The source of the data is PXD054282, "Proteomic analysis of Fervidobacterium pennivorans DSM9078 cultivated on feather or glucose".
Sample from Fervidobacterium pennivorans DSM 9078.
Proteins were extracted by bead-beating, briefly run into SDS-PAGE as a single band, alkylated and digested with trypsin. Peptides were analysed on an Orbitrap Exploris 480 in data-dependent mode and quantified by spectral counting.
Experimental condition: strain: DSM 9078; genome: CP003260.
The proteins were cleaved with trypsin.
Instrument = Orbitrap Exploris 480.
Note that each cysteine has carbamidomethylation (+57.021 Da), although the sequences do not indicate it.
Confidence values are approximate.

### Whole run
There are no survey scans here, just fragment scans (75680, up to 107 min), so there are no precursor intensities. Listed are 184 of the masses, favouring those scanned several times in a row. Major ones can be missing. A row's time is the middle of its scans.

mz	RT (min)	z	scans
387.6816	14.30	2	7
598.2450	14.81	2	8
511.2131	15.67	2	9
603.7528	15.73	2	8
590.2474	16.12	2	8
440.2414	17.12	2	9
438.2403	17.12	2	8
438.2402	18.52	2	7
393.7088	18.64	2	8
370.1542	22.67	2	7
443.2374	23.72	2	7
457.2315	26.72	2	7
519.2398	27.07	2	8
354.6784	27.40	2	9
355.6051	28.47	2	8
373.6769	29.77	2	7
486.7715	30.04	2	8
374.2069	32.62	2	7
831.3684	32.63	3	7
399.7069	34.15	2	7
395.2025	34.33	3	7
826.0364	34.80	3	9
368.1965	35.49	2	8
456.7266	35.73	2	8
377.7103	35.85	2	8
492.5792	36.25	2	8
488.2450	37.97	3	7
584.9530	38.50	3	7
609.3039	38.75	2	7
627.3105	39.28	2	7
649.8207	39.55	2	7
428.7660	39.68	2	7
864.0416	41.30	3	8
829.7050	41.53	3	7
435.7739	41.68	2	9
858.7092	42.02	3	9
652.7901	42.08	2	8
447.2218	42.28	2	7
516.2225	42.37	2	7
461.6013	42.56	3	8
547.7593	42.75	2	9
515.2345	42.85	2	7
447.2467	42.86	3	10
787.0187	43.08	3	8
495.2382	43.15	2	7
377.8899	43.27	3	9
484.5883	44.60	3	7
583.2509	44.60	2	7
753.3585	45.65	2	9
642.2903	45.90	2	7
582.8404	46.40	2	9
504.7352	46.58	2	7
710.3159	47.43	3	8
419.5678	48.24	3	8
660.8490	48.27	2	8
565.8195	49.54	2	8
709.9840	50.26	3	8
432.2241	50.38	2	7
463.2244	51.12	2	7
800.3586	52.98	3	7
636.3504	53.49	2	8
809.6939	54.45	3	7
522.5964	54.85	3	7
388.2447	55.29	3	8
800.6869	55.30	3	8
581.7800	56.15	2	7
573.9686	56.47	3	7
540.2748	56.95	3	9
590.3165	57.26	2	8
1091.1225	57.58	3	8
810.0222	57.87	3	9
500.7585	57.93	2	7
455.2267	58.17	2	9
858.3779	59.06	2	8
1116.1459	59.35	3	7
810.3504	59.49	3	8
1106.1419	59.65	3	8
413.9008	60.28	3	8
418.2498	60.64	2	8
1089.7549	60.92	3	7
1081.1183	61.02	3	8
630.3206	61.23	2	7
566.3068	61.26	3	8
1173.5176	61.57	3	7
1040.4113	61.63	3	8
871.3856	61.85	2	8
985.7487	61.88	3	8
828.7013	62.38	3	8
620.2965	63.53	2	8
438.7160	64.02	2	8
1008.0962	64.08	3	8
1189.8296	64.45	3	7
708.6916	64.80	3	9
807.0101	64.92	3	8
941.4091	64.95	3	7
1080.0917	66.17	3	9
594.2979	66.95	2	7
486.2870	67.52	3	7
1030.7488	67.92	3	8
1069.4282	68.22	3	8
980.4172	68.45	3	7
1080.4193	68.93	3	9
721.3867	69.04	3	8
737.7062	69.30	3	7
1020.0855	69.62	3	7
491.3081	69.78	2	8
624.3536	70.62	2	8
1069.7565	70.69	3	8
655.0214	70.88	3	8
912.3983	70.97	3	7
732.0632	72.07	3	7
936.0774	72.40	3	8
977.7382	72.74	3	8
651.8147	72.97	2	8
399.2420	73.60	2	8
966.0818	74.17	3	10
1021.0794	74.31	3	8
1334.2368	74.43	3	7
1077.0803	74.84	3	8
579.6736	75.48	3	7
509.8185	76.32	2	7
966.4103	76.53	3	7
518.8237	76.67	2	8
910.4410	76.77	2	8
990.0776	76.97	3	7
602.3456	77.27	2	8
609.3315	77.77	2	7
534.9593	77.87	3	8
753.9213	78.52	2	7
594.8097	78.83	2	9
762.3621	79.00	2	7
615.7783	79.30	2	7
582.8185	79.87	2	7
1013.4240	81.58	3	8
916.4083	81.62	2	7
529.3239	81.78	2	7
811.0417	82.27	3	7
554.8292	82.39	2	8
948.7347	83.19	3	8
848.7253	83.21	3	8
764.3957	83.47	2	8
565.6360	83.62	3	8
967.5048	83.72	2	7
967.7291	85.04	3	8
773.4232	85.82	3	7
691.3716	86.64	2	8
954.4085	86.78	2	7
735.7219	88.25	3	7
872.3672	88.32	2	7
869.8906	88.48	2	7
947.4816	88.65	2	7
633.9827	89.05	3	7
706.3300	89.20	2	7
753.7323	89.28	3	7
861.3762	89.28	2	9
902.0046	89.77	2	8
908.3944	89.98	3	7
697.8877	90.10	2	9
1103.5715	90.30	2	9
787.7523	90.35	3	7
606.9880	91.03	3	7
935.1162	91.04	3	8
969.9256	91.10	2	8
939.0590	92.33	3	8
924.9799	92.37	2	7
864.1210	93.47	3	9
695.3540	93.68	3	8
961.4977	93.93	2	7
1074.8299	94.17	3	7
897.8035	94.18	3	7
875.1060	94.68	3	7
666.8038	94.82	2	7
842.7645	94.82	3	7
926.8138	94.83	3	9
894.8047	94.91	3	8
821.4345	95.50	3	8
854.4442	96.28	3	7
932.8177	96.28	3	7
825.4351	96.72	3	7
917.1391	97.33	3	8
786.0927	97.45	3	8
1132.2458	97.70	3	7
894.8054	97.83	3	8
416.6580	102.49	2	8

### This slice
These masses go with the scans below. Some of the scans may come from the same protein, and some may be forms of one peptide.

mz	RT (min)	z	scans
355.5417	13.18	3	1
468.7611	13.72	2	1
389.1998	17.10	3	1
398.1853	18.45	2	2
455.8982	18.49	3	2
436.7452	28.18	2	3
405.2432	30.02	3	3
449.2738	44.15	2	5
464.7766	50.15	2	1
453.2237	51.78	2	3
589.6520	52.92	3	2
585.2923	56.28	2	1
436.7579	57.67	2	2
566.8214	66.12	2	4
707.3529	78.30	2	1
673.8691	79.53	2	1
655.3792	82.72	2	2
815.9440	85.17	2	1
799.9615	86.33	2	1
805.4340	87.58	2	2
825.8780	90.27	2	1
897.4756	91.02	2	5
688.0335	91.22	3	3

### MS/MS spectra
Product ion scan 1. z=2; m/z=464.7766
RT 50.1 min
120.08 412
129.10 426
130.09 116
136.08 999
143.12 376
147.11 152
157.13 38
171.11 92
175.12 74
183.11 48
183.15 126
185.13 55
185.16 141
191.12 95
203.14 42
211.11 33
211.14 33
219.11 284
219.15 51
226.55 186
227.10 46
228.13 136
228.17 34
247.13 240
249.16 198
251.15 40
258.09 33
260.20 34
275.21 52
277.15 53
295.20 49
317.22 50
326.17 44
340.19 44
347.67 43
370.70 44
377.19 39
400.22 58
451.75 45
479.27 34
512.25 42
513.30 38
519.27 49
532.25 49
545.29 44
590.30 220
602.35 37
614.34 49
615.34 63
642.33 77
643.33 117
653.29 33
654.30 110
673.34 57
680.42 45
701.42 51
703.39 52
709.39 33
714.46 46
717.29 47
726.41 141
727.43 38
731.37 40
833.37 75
Proposed peptide: INVKDVGLA
Match probability: 0.45
Next best: none close
From: Maltose-binding periplasmic protein (Ferpe_0984, H9UC51), if the peptide is right
Marked peaks: y(2) at 203.14, y(6) at 602.35, y(7) at 701.42, b(2) at 228.13, b(7) at 726.41, y(2)-H2O at 185.13, b(2)-NH3 at 211.11, b(4)-H2O++ at 219.15, b(5)-NH3++ at 277.15, b(7)-NH3 at 709.39

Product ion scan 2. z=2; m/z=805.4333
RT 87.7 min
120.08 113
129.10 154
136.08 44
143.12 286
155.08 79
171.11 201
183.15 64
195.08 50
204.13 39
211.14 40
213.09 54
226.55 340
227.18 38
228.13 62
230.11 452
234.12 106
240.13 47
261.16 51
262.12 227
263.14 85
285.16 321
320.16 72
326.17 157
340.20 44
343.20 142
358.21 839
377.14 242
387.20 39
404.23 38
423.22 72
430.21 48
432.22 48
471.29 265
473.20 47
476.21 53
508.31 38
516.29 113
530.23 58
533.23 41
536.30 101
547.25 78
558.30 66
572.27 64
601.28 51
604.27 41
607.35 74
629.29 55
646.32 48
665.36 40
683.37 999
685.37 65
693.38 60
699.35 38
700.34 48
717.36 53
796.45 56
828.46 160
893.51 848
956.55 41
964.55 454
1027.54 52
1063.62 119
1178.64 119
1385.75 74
Proposed peptide: GINFDVAPIPDLPGGK
Match probability: 0.99
Next best: none close
From: Maltose-binding periplasmic protein (Ferpe_0984, H9UC51)
Marked peaks: y(2) at 204.13, y(3) at 261.16, y(4) at 358.21, y(5) at 471.29, y(7) at 683.37, y(8) at 796.45, y(9) at 893.51, y(10) at 964.55, y(11) at 1063.62, y(12) at 1178.64, b(2) at 171.11, b(3) at 285.16, b(4) at 432.22, b(5) at 547.25, b(6) at 646.32, b(7) at 717.36, y(1)-H2O at 129.10, y(4)-H2O at 340.20, y(7)-H2O at 665.36, b(5)-NH3 at 530.23, b(6)-NH3 at 629.29, b(7)-H2O at 699.35, a(2) at 143.12, a(4) at 404.23, internal PG at 155.08, internal PI-CO at 183.15, internal PI at 211.14, internal PD at 213.09, internal IN at 228.13, internal NF-CO at 234.12, internal NF at 262.12, internal IPD at 326.17, internal NFD at 377.14, internal PIPD at 423.22, internal NFDV at 476.21, internal PIPDL at 536.30, imm. F at 120.08

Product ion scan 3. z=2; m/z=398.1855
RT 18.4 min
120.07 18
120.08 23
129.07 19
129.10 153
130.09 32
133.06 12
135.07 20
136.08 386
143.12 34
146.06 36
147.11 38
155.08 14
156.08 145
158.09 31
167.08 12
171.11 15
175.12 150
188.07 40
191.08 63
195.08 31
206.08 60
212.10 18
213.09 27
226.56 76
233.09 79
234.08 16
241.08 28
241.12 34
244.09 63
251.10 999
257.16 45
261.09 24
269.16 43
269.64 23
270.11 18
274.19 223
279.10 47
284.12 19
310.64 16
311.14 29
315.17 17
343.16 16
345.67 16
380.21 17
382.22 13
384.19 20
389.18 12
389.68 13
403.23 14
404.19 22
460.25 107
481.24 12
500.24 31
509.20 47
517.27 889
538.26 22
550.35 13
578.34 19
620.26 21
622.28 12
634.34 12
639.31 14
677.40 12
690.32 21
Proposed peptide: DYGGEVR
Match probability: 0.99
Next best: none close
From: Maltose-binding periplasmic protein (Ferpe_0984, H9UC51)
Marked peaks: y(1) at 175.12, y(2) at 274.19, y(3) at 403.23, y(4) at 460.25, y(5) at 517.27, b(2) at 279.10, y(1)-NH3 at 158.09, y(2)-NH3 at 257.16, y(5)-NH3 at 500.24, b(2)-H2O at 261.09, a(2) at 251.10, prec-H2O++ at 389.18, internal GGE at 244.09, internal GGEV at 343.16, imm. Y at 136.08

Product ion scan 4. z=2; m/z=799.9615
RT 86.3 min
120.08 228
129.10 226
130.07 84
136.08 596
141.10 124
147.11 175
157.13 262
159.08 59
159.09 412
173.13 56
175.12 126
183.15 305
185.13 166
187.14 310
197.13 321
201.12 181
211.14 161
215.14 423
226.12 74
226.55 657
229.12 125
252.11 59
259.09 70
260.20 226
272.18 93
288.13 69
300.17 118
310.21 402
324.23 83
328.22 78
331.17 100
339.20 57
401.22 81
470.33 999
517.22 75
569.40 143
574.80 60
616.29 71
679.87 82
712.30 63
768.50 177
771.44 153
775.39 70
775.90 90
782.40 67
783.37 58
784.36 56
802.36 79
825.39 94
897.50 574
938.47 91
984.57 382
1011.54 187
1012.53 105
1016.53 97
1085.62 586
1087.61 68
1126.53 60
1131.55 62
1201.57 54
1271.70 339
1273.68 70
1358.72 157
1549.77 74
Proposed peptide: ITIWTSEAQVPILK
Match probability: 0.99
Next best: none close
From: Maltose-binding periplasmic protein (Ferpe_0984, H9UC51)
Marked peaks: y(1) at 147.11, y(2) at 260.20, y(4) at 470.33, y(5) at 569.40, y(7) at 768.50, y(9) at 984.57, y(10) at 1085.62, y(11) at 1271.70, b(2) at 215.14, b(3) at 328.22, y(1)-H2O at 129.10, b(2)-H2O at 197.13, b(3)-H2O at 310.21, a(2) at 187.14, internal PI-CO at 183.15, internal PI at 211.14, internal IW-CO at 272.18, internal WT at 288.13, internal IW at 300.17, internal PIL at 324.23, internal TIW at 401.22, imm. W at 159.09
Further peaks fit a co-eluting peptide: M(ox)AHEVGALLYYDGANLNAIMGR, 3+, precursor 799.05. Ions: y(1) at 175.12, b(8) at 825.39, b(9) at 938.47, y(10) at 1016.53, y(11) at 1131.55

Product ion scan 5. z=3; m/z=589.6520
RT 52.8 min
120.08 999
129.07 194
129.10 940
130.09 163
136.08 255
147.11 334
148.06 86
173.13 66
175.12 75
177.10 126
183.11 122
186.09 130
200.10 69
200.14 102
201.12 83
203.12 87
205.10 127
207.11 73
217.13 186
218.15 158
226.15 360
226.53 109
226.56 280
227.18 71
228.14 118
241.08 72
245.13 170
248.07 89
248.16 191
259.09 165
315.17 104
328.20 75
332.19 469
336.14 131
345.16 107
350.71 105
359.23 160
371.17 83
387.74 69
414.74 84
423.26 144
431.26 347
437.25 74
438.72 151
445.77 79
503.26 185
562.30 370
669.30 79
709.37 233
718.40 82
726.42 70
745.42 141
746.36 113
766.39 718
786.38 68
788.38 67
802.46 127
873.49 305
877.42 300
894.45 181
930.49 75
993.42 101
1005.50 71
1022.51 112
Proposed peptide: KPKPFFGAQGFMVNAK
Match probability: 0.99
Next best: none close
From: Maltose-binding periplasmic protein (Ferpe_0984, H9UC51)
Marked peaks: y(1) at 147.11, y(2) at 218.15, y(3) at 332.19, y(4) at 431.26, y(5) at 562.30, y(6) at 709.37, y(7) at 766.39, y(8) at 894.45, y(10) at 1022.51, b(2) at 226.15, b(7) at 802.46, b(8) at 873.49, b(8)++ at 437.25, y(1)-H2O at 129.10, y(1)-NH3 at 130.09, y(2)-H2O at 200.14, y(2)-NH3 at 201.12, y(3)-NH3 at 315.17, y(8)-NH3 at 877.42, internal GA at 129.07, internal FG-CO at 177.10, internal QG at 186.09, internal AQ at 200.10, internal FG at 205.10, internal PF-CO at 217.13, internal PF at 245.13, internal GFM at 336.14, internal MVN at 345.16, imm. F at 120.08

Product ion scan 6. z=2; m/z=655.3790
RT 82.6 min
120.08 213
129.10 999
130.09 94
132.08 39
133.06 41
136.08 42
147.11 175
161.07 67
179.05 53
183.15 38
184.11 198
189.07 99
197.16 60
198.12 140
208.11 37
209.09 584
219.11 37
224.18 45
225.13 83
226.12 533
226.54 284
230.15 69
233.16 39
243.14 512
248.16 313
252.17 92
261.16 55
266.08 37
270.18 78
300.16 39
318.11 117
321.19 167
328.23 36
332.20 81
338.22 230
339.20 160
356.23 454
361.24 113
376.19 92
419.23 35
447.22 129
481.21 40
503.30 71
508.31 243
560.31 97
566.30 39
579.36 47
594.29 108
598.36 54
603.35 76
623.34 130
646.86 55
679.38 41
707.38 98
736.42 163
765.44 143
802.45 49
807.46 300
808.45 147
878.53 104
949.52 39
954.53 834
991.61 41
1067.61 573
Proposed peptide: NKLFALDFLTK
Match probability: 0.99
Next best: none close
From: Maltose-binding periplasmic protein (Ferpe_0984, H9UC51)
Marked peaks: y(1) at 147.11, y(2) at 248.16, y(3) at 361.24, y(4) at 508.31, y(5) at 623.34, y(6) at 736.42, y(7) at 807.46, y(8) at 954.53, y(9) at 1067.61, y(10)++ at 598.36, b(2) at 243.14, b(3) at 356.23, b(4) at 503.30, b(7) at 802.45, y(1)-H2O at 129.10, y(1)-NH3 at 130.09, y(2)-H2O at 230.15, b(2)-H2O at 225.13, b(2)-NH3 at 226.12, b(3)-H2O at 338.22, b(3)-NH3 at 339.20, a(3) at 328.23, prec-NH3++ at 646.86, internal FA at 219.11, internal LF-CO at 233.16, internal LF at 261.16, internal ALD at 300.16, internal LFA at 332.20, internal LDF at 376.19, internal FALD at 447.22, imm. F at 120.08

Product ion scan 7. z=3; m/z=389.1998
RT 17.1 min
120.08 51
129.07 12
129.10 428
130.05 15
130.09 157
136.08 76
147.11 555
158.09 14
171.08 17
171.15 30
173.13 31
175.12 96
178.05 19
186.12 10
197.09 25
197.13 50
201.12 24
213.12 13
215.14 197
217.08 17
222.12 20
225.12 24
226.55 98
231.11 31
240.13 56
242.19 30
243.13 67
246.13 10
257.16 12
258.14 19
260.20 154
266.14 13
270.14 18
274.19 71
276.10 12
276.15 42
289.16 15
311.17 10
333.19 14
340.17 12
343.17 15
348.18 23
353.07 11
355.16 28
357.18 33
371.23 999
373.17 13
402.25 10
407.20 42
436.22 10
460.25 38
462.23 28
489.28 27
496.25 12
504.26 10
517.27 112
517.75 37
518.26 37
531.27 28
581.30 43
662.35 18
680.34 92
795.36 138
Compared with scan 3, this peptide measures about 370.22 Da heavier. Shared peaks include that scan's y(1), y(2), y(4) and y(5).
Proposed peptide: IEKDYGGEVR
Match probability: 0.99
Next best: none close
From: Maltose-binding periplasmic protein (Ferpe_0984, H9UC51)
Marked peaks: y(1) at 175.12, y(2) at 274.19, y(4) at 460.25, y(5) at 517.27, y(6) at 680.34, y(7) at 795.36, y(8)++ at 462.23, b(2) at 243.13, b(3) at 371.23, y(1)-NH3 at 158.09, y(2)-NH3 at 257.16, y(9)-H2O++ at 517.75, b(2)-H2O at 225.12, a(2) at 215.14, internal EK-H2O at 240.13, internal EK at 258.14, internal EKD-H2O at 355.16, internal EKD at 373.17, imm. Y at 136.08

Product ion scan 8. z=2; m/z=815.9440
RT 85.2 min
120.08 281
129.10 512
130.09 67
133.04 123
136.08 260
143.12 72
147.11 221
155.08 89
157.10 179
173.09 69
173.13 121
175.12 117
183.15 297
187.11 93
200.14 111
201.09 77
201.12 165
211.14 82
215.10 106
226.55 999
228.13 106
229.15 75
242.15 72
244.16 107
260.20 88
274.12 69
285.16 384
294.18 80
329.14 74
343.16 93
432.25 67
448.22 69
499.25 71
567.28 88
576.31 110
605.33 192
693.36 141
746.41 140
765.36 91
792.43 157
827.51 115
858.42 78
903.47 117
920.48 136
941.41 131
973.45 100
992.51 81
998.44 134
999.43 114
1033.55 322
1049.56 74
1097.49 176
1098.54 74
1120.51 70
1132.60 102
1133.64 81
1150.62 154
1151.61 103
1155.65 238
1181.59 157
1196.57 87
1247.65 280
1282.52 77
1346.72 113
Proposed peptide: GVQVDVIQVNFGDIK
Match probability: 0.99
Next best: none close
From: Maltose-binding periplasmic protein (Ferpe_0984, H9UC51)
Marked peaks: y(1) at 147.11, y(2) at 260.20, y(4) at 432.25, y(6) at 693.36, y(7) at 792.43, y(8) at 920.48, y(9) at 1033.55, y(11) at 1247.65, y(12) at 1346.72, b(2) at 157.10, b(3) at 285.16, b(5) at 499.25, y(1)-NH3 at 130.09, y(8)-NH3 at 903.47, a(2) at 129.10, internal QVD at 343.16, imm. F at 120.08

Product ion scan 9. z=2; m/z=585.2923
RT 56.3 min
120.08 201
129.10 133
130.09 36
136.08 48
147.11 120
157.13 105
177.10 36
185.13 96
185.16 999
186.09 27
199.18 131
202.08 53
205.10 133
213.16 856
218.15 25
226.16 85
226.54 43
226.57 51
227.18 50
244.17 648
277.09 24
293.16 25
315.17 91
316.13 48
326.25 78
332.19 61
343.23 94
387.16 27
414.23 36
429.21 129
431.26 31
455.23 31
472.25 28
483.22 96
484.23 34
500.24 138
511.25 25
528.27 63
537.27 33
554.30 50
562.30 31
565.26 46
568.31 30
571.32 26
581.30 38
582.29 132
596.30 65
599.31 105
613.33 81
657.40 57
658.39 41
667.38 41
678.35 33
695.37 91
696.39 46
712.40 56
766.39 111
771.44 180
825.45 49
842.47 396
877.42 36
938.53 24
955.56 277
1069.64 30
Relative to scan 5, this peptide measures about 597.36 Da lighter. The peaks in common include scan 5's y(1), y(2), y(3), y(4), y(5) and y(7). Moved by the same mass: scan 5's b(7) to 205.10 (b(2) here).
Proposed peptide: FGAQGFMVNAK
Match probability: 0.90
Next best: none close
From: Maltose-binding periplasmic protein (Ferpe_0984, H9UC51)
Marked peaks: y(1) at 147.11, y(2) at 218.15, y(3) at 332.19, y(4) at 431.26, y(5) at 562.30, y(7) at 766.39, b(2) at 205.10, y(1)-H2O at 129.10, y(1)-NH3 at 130.09, y(3)-NH3 at 315.17, y(4)-NH3 at 414.23, y(8)-NH3 at 877.42, a(2) at 177.10, imm. F at 120.08

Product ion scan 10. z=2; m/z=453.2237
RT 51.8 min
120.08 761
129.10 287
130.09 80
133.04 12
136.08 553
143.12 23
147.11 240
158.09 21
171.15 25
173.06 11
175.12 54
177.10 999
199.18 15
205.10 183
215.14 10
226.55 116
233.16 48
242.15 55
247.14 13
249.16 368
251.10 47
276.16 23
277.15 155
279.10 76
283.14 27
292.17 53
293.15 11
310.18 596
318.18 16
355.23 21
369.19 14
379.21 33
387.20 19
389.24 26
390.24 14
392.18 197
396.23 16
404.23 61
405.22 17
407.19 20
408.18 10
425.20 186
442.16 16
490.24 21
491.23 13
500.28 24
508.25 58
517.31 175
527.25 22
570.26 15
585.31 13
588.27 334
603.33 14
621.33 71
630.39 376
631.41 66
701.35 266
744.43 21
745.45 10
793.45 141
Proposed peptide: GFIYDYK
Match probability: 0.99
Next best: none close
From: Maltose-binding periplasmic protein (Ferpe_0984, H9UC51)
Marked peaks: y(1) at 147.11, y(2) at 310.18, y(3) at 425.20, y(4) at 588.27, y(5) at 701.35, b(2) at 205.10, b(3) at 318.18, y(1)-H2O at 129.10, y(1)-NH3 at 130.09, y(2)-H2O at 292.17, y(3)-H2O at 407.19, a(2) at 177.10, internal YD-CO at 251.10, internal YD at 279.10, internal IYD at 392.18, internal YDY at 442.16, imm. F at 120.08, imm. Y at 136.08
Further peaks fit a co-eluting peptide: LYILQTR, 2+, precursor 453.77. Ions: y(1) at 175.12, b(2) at 277.15, b(3) at 390.24, y(3) at 404.23, y(4) at 517.31, y(5) at 630.39, y(6) at 793.45

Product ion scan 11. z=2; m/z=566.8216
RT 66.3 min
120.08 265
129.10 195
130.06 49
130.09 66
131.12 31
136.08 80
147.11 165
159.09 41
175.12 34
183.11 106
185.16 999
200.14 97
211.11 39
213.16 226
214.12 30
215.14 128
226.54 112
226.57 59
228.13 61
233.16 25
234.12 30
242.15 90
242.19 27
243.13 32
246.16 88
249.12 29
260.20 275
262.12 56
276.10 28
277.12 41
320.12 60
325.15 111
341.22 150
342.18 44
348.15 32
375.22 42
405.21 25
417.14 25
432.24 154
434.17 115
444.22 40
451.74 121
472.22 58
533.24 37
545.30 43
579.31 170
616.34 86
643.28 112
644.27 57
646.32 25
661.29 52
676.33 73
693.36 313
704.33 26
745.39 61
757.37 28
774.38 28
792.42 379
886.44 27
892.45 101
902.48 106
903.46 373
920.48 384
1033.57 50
Against scan 8, the neutral mass is about 498.24 Da lighter. Recurring here: that scan's y(1), y(2), y(4), y(6), y(7), y(8) and y(9).
Proposed peptide: VIQVNFGDIK
Match probability: 0.99
Next best: none close
From: Maltose-binding periplasmic protein (Ferpe_0984, H9UC51)
Marked peaks: y(1) at 147.11, y(2) at 260.20, y(3) at 375.22, y(4) at 432.24, y(5) at 579.31, y(6) at 693.36, y(7) at 792.42, y(8) at 920.48, y(9) at 1033.57, b(2) at 213.16, b(3) at 341.22, y(1)-H2O at 129.10, y(1)-NH3 at 130.09, y(2)-H2O at 242.19, y(6)-NH3 at 676.33, y(8)-H2O at 902.48, y(8)-NH3 at 903.46, y(8)-H2O++ at 451.74, a(2) at 185.16, internal QV-CO at 200.14, internal VN at 214.12, internal QV at 228.13, internal NF-CO at 234.12, internal IQ at 242.15, internal NF at 262.12, internal FGD at 320.12, internal QVN at 342.18, internal NFGD at 434.17, imm. F at 120.08

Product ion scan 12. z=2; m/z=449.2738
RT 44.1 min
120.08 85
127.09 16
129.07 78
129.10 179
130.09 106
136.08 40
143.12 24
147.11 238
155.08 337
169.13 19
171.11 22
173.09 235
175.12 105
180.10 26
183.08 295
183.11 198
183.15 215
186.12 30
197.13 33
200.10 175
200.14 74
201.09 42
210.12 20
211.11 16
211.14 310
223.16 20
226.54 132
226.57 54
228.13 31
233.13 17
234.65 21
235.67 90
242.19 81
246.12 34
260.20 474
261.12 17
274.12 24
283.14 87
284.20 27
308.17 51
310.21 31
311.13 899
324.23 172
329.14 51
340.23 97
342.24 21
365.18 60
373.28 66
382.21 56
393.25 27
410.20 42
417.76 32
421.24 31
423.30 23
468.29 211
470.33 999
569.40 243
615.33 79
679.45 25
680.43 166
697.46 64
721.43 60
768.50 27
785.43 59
Relative to scan 4, this peptide measures about 701.38 Da lighter. Recurring here: that scan's y(1), y(2), y(4), y(5) and y(7).
Proposed peptide: EAQVPILK
Match probability: 0.99
Next best: none close
From: Maltose-binding periplasmic protein (Ferpe_0984, H9UC51)
Marked peaks: y(1) at 147.11, y(2) at 260.20, y(3) at 373.28, y(4) at 470.33, y(4)++ at 235.67, y(5) at 569.40, y(6) at 697.46, y(7) at 768.50, b(2) at 201.09, b(3) at 329.14, y(1)-H2O at 129.10, y(1)-NH3 at 130.09, y(2)-H2O at 242.19, y(6)-NH3 at 680.43, b(2)-H2O at 183.08, b(3)-H2O at 311.13, b(4)-H2O at 410.20, a(2) at 173.09, internal VP-CO at 169.13, internal PI-CO at 183.15, internal VP at 197.13, internal AQ at 200.10, internal QV-CO at 200.14, internal PI at 211.14, internal QV at 228.13, internal VPI at 310.21, internal PIL at 324.23, internal VPIL at 423.30

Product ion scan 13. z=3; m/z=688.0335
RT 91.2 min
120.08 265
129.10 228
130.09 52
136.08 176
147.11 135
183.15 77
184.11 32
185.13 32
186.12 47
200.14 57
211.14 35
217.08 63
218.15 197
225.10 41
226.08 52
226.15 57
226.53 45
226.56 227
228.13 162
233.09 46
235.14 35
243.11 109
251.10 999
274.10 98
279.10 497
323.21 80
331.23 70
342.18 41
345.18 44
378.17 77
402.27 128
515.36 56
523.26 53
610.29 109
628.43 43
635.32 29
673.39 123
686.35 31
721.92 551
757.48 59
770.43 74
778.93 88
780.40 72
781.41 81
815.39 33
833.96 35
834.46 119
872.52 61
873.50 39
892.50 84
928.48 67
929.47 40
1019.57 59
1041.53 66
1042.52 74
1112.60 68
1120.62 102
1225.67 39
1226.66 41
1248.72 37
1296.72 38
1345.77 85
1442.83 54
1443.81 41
Proposed peptide: DYVQNPPKTFDELIALAK
Match probability: 0.99
Next best: none close
From: Maltose-binding periplasmic protein (Ferpe_0984, H9UC51)
Marked peaks: y(1) at 147.11, y(2) at 218.15, y(3) at 331.23, y(4) at 402.27, y(5) at 515.36, y(6) at 628.43, y(7) at 757.48, y(8) at 872.52, y(9) at 1019.57, y(10) at 1120.62, y(11) at 1248.72, y(12) at 1345.77, y(12)++ at 673.39, y(13) at 1442.83, y(13)++ at 721.92, y(14)++ at 778.93, y(16)++ at 892.50, b(2) at 279.10, b(3) at 378.17, y(1)-H2O at 129.10, y(1)-NH3 at 130.09, y(2)-H2O at 200.14, y(14)-NH3++ at 770.43, y(15)-H2O++ at 833.96, y(15)-NH3++ at 834.46, a(2) at 251.10, internal IA at 185.13, internal PK at 226.15, internal VQ at 228.13, internal QN at 243.11, internal PPK at 323.21, internal VQN at 342.18, internal PPKTFD at 686.35, imm. F at 120.08, imm. Y at 136.08

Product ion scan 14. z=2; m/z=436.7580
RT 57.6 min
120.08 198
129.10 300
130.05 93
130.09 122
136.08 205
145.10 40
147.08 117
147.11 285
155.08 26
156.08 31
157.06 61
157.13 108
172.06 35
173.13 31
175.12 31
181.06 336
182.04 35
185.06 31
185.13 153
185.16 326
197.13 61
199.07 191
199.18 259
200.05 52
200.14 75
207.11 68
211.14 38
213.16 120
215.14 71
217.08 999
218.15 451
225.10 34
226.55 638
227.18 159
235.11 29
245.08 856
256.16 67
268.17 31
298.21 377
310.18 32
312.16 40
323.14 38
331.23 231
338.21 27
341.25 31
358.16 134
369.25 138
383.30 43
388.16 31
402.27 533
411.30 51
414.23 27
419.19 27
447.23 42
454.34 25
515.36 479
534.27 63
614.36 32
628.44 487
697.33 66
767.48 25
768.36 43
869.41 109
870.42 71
Relative to scan 13, the neutral mass is about 1189.58 Da lighter. Shared peaks include that scan's y(1), y(2), y(3), y(4), y(5) and y(6).
Proposed peptide: DELIALAK
Match probability: 0.99
Next best: none close
From: Maltose-binding periplasmic protein (Ferpe_0984, H9UC51)
Marked peaks: y(1) at 147.11, y(2) at 218.15, y(3) at 331.23, y(4) at 402.27, y(5) at 515.36, y(6) at 628.44, b(2) at 245.08, b(3) at 358.16, y(1)-H2O at 129.10, y(1)-NH3 at 130.09, y(2)-H2O at 200.14, a(2) at 217.08, internal IA-CO at 157.13, internal IA at 185.13, internal LI-CO at 199.18, internal LI at 227.18, internal ALA at 256.16, internal LIA at 298.21, internal IALA at 369.25, internal LIAL at 411.30

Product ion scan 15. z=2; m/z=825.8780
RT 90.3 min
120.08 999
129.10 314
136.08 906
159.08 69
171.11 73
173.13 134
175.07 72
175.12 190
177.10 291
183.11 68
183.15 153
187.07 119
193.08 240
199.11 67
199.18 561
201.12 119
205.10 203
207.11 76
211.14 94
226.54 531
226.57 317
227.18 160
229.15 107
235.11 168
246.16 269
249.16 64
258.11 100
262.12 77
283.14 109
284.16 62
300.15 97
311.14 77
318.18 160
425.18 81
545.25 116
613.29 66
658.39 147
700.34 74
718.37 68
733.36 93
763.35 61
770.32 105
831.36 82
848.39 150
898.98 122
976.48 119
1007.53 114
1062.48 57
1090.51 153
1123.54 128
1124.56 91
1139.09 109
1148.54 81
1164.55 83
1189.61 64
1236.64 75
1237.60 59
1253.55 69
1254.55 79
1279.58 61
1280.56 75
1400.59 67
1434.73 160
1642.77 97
Proposed peptide: GFIYDYKNFYFSS
Match probability: 0.45
Next best: none close
From: Maltose-binding periplasmic protein (Ferpe_0984, H9UC51), if the peptide is right
Marked peaks: y(2) at 193.08, b(2) at 205.10, b(3) at 318.18, b(9) at 1148.54, y(2)-H2O at 175.07, a(2) at 177.10, internal NFY at 425.18, imm. F at 120.08, imm. Y at 136.08

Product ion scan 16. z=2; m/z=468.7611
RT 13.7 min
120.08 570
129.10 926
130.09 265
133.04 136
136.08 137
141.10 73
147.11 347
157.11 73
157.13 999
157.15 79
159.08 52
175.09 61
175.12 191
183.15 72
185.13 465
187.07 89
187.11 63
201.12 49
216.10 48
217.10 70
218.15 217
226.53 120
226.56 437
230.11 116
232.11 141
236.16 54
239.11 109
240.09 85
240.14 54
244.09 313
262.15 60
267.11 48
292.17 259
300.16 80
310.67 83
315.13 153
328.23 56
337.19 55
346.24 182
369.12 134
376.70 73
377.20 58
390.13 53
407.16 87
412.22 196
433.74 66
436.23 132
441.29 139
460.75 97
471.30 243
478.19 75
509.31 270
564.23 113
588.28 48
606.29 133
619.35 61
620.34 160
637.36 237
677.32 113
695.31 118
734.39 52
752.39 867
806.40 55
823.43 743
Proposed peptide: LADQYKAK
Match probability: 0.99
Next best: none close
From: Maltose-binding periplasmic protein (Ferpe_0984, H9UC51)
Marked peaks: y(1) at 147.11, y(2) at 218.15, y(3) at 346.24, y(4) at 509.31, y(5) at 637.36, y(6) at 752.39, y(6)++ at 376.70, y(7) at 823.43, y(7)++ at 412.22, b(2) at 185.13, b(3) at 300.16, y(1)-H2O at 129.10, y(1)-NH3 at 130.09, y(2)-NH3 at 201.12, y(3)-H2O at 328.23, y(5)-NH3 at 620.34, y(5)-NH3++ at 310.67, y(6)-H2O at 734.39, y(7)-NH3 at 806.40, a(2) at 157.13, internal AD-CO at 159.08, internal AD at 187.07, internal DQ-CO at 216.10, internal DQ at 244.09, internal YK at 292.17, internal ADQ at 315.13, internal DQY at 407.16, internal ADQY at 478.19, imm. Y at 136.08

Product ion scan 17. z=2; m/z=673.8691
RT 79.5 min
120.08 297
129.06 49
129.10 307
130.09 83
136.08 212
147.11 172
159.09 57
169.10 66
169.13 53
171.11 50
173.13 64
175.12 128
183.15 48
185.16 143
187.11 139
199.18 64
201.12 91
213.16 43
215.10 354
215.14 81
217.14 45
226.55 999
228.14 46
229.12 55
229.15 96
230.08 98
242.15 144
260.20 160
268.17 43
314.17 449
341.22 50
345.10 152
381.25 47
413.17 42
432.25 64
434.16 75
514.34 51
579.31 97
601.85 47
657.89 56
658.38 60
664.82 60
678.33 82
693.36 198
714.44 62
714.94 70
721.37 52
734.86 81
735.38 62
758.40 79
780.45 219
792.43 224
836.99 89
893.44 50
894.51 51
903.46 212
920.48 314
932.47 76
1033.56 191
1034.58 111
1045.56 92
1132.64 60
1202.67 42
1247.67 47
Compared with scan 11, this peptide measures about 214.10 Da heavier. Recurring here: that scan's y(1), y(2), y(4), y(5), y(6), y(7), y(8) and y(9).
Proposed peptide: VDVIQVNFGDIK
Match probability: 0.99
Next best: none close
From: Maltose-binding periplasmic protein (Ferpe_0984, H9UC51)
Marked peaks: y(1) at 147.11, y(2) at 260.20, y(4) at 432.25, y(5) at 579.31, y(6) at 693.36, y(7) at 792.43, y(8) at 920.48, y(9) at 1033.56, y(10) at 1132.64, y(11) at 1247.67, b(2) at 215.10, b(3) at 314.17, y(1)-H2O at 129.10, y(1)-NH3 at 130.09, y(8)-NH3 at 903.46, a(2) at 187.11, internal VIQ at 341.22, internal NFGD at 434.16, imm. F at 120.08

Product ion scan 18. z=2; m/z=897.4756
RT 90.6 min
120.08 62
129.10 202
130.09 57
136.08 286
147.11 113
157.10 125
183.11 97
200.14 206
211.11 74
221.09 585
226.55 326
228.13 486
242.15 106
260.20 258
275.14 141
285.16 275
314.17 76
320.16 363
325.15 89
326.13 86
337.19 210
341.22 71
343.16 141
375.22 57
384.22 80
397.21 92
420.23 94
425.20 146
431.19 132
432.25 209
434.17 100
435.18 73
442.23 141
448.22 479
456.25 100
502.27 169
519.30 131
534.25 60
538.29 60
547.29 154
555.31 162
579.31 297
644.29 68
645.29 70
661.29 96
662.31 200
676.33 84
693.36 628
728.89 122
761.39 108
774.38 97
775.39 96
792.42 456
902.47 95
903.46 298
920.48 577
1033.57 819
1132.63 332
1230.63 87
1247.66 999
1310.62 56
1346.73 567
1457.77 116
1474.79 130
Compared with scan 8, this peptide measures about 163.06 Da heavier. Shared peaks include scan 8's y(2), y(4), y(6), y(7), y(8), y(9), y(11) and y(12). Moved by the same mass: that scan's b(2) to 320.16 (b(3) here), b(3) to 448.22 (b(4) here), b(5) to 662.31 (b(6) here).
Proposed peptide: YGVQVDVIQVNFGDIK
Match probability: 0.99
Next best: none close
From: Maltose-binding periplasmic protein (Ferpe_0984, H9UC51)
Marked peaks: y(1) at 147.11, y(2) at 260.20, y(3) at 375.22, y(4) at 432.25, y(5) at 579.31, y(6) at 693.36, y(7) at 792.42, y(8) at 920.48, y(9) at 1033.57, y(10) at 1132.63, y(11) at 1247.66, y(12) at 1346.73, y(13) at 1474.79, b(2) at 221.09, b(3) at 320.16, b(4) at 448.22, b(5) at 547.29, b(6) at 662.31, b(7) at 761.39, y(1)-H2O at 129.10, y(1)-NH3 at 130.09, y(6)-NH3 at 676.33, y(7)-NH3 at 775.39, y(8)-H2O at 902.47, y(8)-NH3 at 903.46, y(11)-NH3 at 1230.63, y(13)-NH3 at 1457.77, y(13)-H2O++ at 728.89, b(4)-NH3 at 431.19, b(6)-NH3 at 645.29, a(4) at 420.23, a(5) at 519.30, internal GV at 157.10, internal VQ-CO at 200.14, internal VQ at 228.13, internal IQ at 242.15, internal GVQ at 285.16, internal VDV at 314.17, internal VIQ at 341.22, internal QVD at 343.16, internal GVQV at 384.22, internal NFGD at 434.17, internal VQVD at 442.23, internal DVIQ at 456.25, imm. F at 120.08, imm. Y at 136.08

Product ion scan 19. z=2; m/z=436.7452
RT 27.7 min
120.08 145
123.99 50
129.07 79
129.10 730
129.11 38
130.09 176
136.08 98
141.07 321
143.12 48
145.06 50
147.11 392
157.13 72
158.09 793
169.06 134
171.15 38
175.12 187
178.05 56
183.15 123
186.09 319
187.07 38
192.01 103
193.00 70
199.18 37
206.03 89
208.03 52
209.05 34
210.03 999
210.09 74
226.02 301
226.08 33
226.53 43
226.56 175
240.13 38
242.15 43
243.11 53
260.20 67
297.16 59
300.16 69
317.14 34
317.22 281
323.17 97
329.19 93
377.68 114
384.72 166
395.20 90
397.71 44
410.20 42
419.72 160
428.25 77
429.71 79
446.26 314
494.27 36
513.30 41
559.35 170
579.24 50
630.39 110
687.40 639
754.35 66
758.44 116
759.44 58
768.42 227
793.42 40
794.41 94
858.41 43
Proposed peptide: NAGAIEGLK
Match probability: 0.99
Next best: none close
From: Maltose-binding periplasmic protein (Ferpe_0984, H9UC51)
Marked peaks: y(1) at 147.11, y(2) at 260.20, y(3) at 317.22, y(4) at 446.26, y(5) at 559.35, y(6) at 630.39, y(7) at 687.40, y(8) at 758.44, b(2) at 186.09, b(3) at 243.11, y(1)-H2O at 129.10, y(1)-NH3 at 130.09, y(4)-H2O at 428.25, b(2)-NH3 at 169.06, b(3)-NH3 at 226.08, b(5)-NH3 at 410.20, a(2) at 158.09, internal GAI at 242.15, internal IEG at 300.16

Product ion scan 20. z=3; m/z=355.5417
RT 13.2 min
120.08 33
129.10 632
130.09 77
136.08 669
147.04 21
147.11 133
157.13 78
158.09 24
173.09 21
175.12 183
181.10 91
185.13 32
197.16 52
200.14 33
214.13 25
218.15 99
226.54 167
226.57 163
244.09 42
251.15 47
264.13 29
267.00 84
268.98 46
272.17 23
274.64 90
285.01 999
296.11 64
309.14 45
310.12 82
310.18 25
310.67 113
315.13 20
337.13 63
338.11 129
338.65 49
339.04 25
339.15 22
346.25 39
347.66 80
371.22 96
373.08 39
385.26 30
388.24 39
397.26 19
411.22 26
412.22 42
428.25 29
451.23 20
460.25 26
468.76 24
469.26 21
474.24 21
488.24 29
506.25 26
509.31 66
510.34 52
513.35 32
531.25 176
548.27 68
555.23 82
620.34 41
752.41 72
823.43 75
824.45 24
Relative to scan 16, the neutral mass is about 128.10 Da heavier. Shared peaks include scan 16's y(1), y(2), y(3), y(4), y(6), y(7) and y(7)++. Shifted by that mass: that scan's b(3) to 428.25 (b(4) here).
Proposed peptide: KLADQYKAK
Match probability: 0.99
Next best: none close
From: Maltose-binding periplasmic protein (Ferpe_0984, H9UC51)
Marked peaks: y(1) at 147.11, y(2) at 218.15, y(3) at 346.25, y(4) at 509.31, y(6) at 752.41, y(7) at 823.43, y(7)++ at 412.22, y(8)++ at 468.76, b(4) at 428.25, y(1)-H2O at 129.10, y(1)-NH3 at 130.09, y(2)-H2O at 200.14, y(5)-NH3 at 620.34, y(5)-NH3++ at 310.67, y(8)-NH3++ at 460.25, b(4)-NH3 at 411.22, internal ADQ at 315.13, imm. Y at 136.08

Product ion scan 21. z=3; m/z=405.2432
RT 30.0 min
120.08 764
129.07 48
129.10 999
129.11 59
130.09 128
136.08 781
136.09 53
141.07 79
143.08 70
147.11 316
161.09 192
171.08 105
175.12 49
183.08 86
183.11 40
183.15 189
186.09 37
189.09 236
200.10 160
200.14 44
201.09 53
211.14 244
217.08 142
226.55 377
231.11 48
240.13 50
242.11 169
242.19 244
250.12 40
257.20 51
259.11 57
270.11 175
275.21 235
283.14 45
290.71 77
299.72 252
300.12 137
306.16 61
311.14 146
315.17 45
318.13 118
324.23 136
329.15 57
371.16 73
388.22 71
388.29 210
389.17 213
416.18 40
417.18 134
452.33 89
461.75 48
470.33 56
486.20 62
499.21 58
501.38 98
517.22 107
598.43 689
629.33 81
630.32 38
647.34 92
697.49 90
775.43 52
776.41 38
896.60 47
Proposed peptide: TSEAQVPILKK
Match probability: 0.99
Next best: none close
From: Maltose-binding periplasmic protein (Ferpe_0984, H9UC51)
Marked peaks: y(1) at 147.11, y(2) at 275.21, y(3) at 388.29, y(4) at 501.38, y(5) at 598.43, y(5)++ at 299.72, y(6) at 697.49, y(8) at 896.60, b(2) at 189.09, b(3) at 318.13, b(4) at 389.17, b(5) at 517.22, y(1)-H2O at 129.10, y(1)-NH3 at 130.09, y(2)-H2O at 257.20, b(2)-H2O at 171.08, b(3)-H2O at 300.12, b(4)-H2O at 371.16, b(5)-H2O at 499.21, a(2) at 161.09, internal EAQ-H2O at 311.14, internal PIL at 324.23, internal EAQ at 329.15, internal SEAQ at 416.18, internal PILK at 452.33

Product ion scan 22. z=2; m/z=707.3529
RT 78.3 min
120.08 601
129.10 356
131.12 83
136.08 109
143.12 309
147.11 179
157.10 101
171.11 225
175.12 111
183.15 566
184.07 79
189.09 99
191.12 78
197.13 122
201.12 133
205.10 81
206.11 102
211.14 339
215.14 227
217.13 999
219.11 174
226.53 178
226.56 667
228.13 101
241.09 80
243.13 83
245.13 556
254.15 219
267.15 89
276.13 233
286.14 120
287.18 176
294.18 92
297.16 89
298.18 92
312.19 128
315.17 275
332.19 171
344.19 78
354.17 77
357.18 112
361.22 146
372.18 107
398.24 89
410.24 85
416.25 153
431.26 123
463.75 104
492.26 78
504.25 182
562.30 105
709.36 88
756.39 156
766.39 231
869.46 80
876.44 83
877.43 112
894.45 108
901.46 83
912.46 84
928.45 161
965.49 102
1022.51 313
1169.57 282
Relative to scan 9, this peptide measures about 244.12 Da heavier. Shared peaks include that scan's y(1), y(3), y(4), y(5) and y(7).
Proposed peptide: PFFGAQGFMVNAK
Match probability: 0.99
Next best: none close
From: Maltose-binding periplasmic protein (Ferpe_0984, H9UC51)
Marked peaks: y(1) at 147.11, y(3) at 332.19, y(4) at 431.26, y(5) at 562.30, y(6) at 709.36, y(7) at 766.39, y(8) at 894.45, y(9) at 965.49, y(10) at 1022.51, y(11) at 1169.57, b(2) at 245.13, y(1)-H2O at 129.10, y(2)-NH3 at 201.12, y(3)-NH3 at 315.17, y(8)-NH3 at 877.43, a(2) at 217.13, internal FGA at 276.13, imm. F at 120.08

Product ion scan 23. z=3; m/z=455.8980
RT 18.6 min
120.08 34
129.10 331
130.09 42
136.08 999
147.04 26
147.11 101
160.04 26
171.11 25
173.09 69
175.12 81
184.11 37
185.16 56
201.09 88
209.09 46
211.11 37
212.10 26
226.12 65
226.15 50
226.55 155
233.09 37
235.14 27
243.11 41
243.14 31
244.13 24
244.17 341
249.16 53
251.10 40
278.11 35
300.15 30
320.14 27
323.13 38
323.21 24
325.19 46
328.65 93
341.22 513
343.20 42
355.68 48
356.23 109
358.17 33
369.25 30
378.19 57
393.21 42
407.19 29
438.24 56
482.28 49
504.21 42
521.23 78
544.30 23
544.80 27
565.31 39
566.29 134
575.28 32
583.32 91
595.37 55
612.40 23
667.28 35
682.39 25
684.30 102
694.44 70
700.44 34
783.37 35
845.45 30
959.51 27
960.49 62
Proposed peptide: YNKDYVQNPPK
Match probability: 0.99
Next best: none close
From: Maltose-binding periplasmic protein (Ferpe_0984, H9UC51)
Marked peaks: y(1) at 147.11, y(2) at 244.17, y(3) at 341.22, y(3)++ at 171.11, y(5) at 583.32, y(6) at 682.39, y(7) at 845.45, y(8) at 960.49, b(2) at 278.11, b(4) at 521.23, b(5) at 684.30, b(6) at 783.37, y(1)-H2O at 129.10, y(1)-NH3 at 130.09, y(2)-H2O at 226.15, y(3)-H2O at 323.21, y(4)-NH3 at 438.24, y(5)-NH3 at 566.29, b(4)-NH3 at 504.21, b(5)-NH3 at 667.28, internal NP-CO at 184.11, internal NP at 212.10, internal QN at 243.11, internal NKD at 358.17, internal KDY at 407.19, imm. Y at 136.08

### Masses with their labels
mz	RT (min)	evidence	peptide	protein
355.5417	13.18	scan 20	KLADQYKAK	Maltose-binding periplasmic protein (H9UC51)
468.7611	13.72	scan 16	LADQYKAK	Maltose-binding periplasmic protein (H9UC51)
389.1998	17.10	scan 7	IEKDYGGEVR	Maltose-binding periplasmic protein (H9UC51)
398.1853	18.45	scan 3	DYGGEVR	Maltose-binding periplasmic protein (H9UC51)
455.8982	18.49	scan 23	YNKDYVQNPPK	Maltose-binding periplasmic protein (H9UC51)
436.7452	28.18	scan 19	NAGAIEGLK	Maltose-binding periplasmic protein (H9UC51)
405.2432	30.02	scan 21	TSEAQVPILKK	Maltose-binding periplasmic protein (H9UC51)
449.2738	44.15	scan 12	EAQVPILK	Maltose-binding periplasmic protein (H9UC51)
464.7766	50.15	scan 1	INVKDVGLA (only a guess)	Maltose-binding periplasmic protein (H9UC51), if the peptide is right
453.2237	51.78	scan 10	GFIYDYK	Maltose-binding periplasmic protein (H9UC51)
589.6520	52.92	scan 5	KPKPFFGAQGFMVNAK	Maltose-binding periplasmic protein (H9UC51)
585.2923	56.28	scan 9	FGAQGFMVNAK	Maltose-binding periplasmic protein (H9UC51)
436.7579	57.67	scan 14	DELIALAK	Maltose-binding periplasmic protein (H9UC51)
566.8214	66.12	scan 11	VIQVNFGDIK	Maltose-binding periplasmic protein (H9UC51)
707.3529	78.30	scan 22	PFFGAQGFMVNAK	Maltose-binding periplasmic protein (H9UC51)
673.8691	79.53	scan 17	VDVIQVNFGDIK	Maltose-binding periplasmic protein (H9UC51)
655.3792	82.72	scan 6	NKLFALDFLTK	Maltose-binding periplasmic protein (H9UC51)
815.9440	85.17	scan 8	GVQVDVIQVNFGDIK	Maltose-binding periplasmic protein (H9UC51)
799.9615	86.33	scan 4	ITIWTSEAQVPILK	Maltose-binding periplasmic protein (H9UC51)
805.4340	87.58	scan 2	GINFDVAPIPDLPGGK	Maltose-binding periplasmic protein (H9UC51)
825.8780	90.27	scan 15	GFIYDYKNFYFSS (only a guess)	Maltose-binding periplasmic protein (H9UC51), if the peptide is right
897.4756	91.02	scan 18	YGVQVDVIQVNFGDIK	Maltose-binding periplasmic protein (H9UC51)
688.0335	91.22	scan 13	DYVQNPPKTFDELIALAK	Maltose-binding periplasmic protein (H9UC51)

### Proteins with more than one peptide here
- Scans 2, 3, 4, 5, 6, 7, 8, 9, 10, 11, 12, 13, 14, 16, 17, 18, 19, 20, 21, 22 and 23: 21 peptides of Maltose-binding periplasmic protein (Ferpe_0984, H9UC51). These scans cover residues 24-62, 133-153, 155-171, 205-213, 259-290 and 293-303 of its 395 residues. Scans 1 and 15 may belong here too.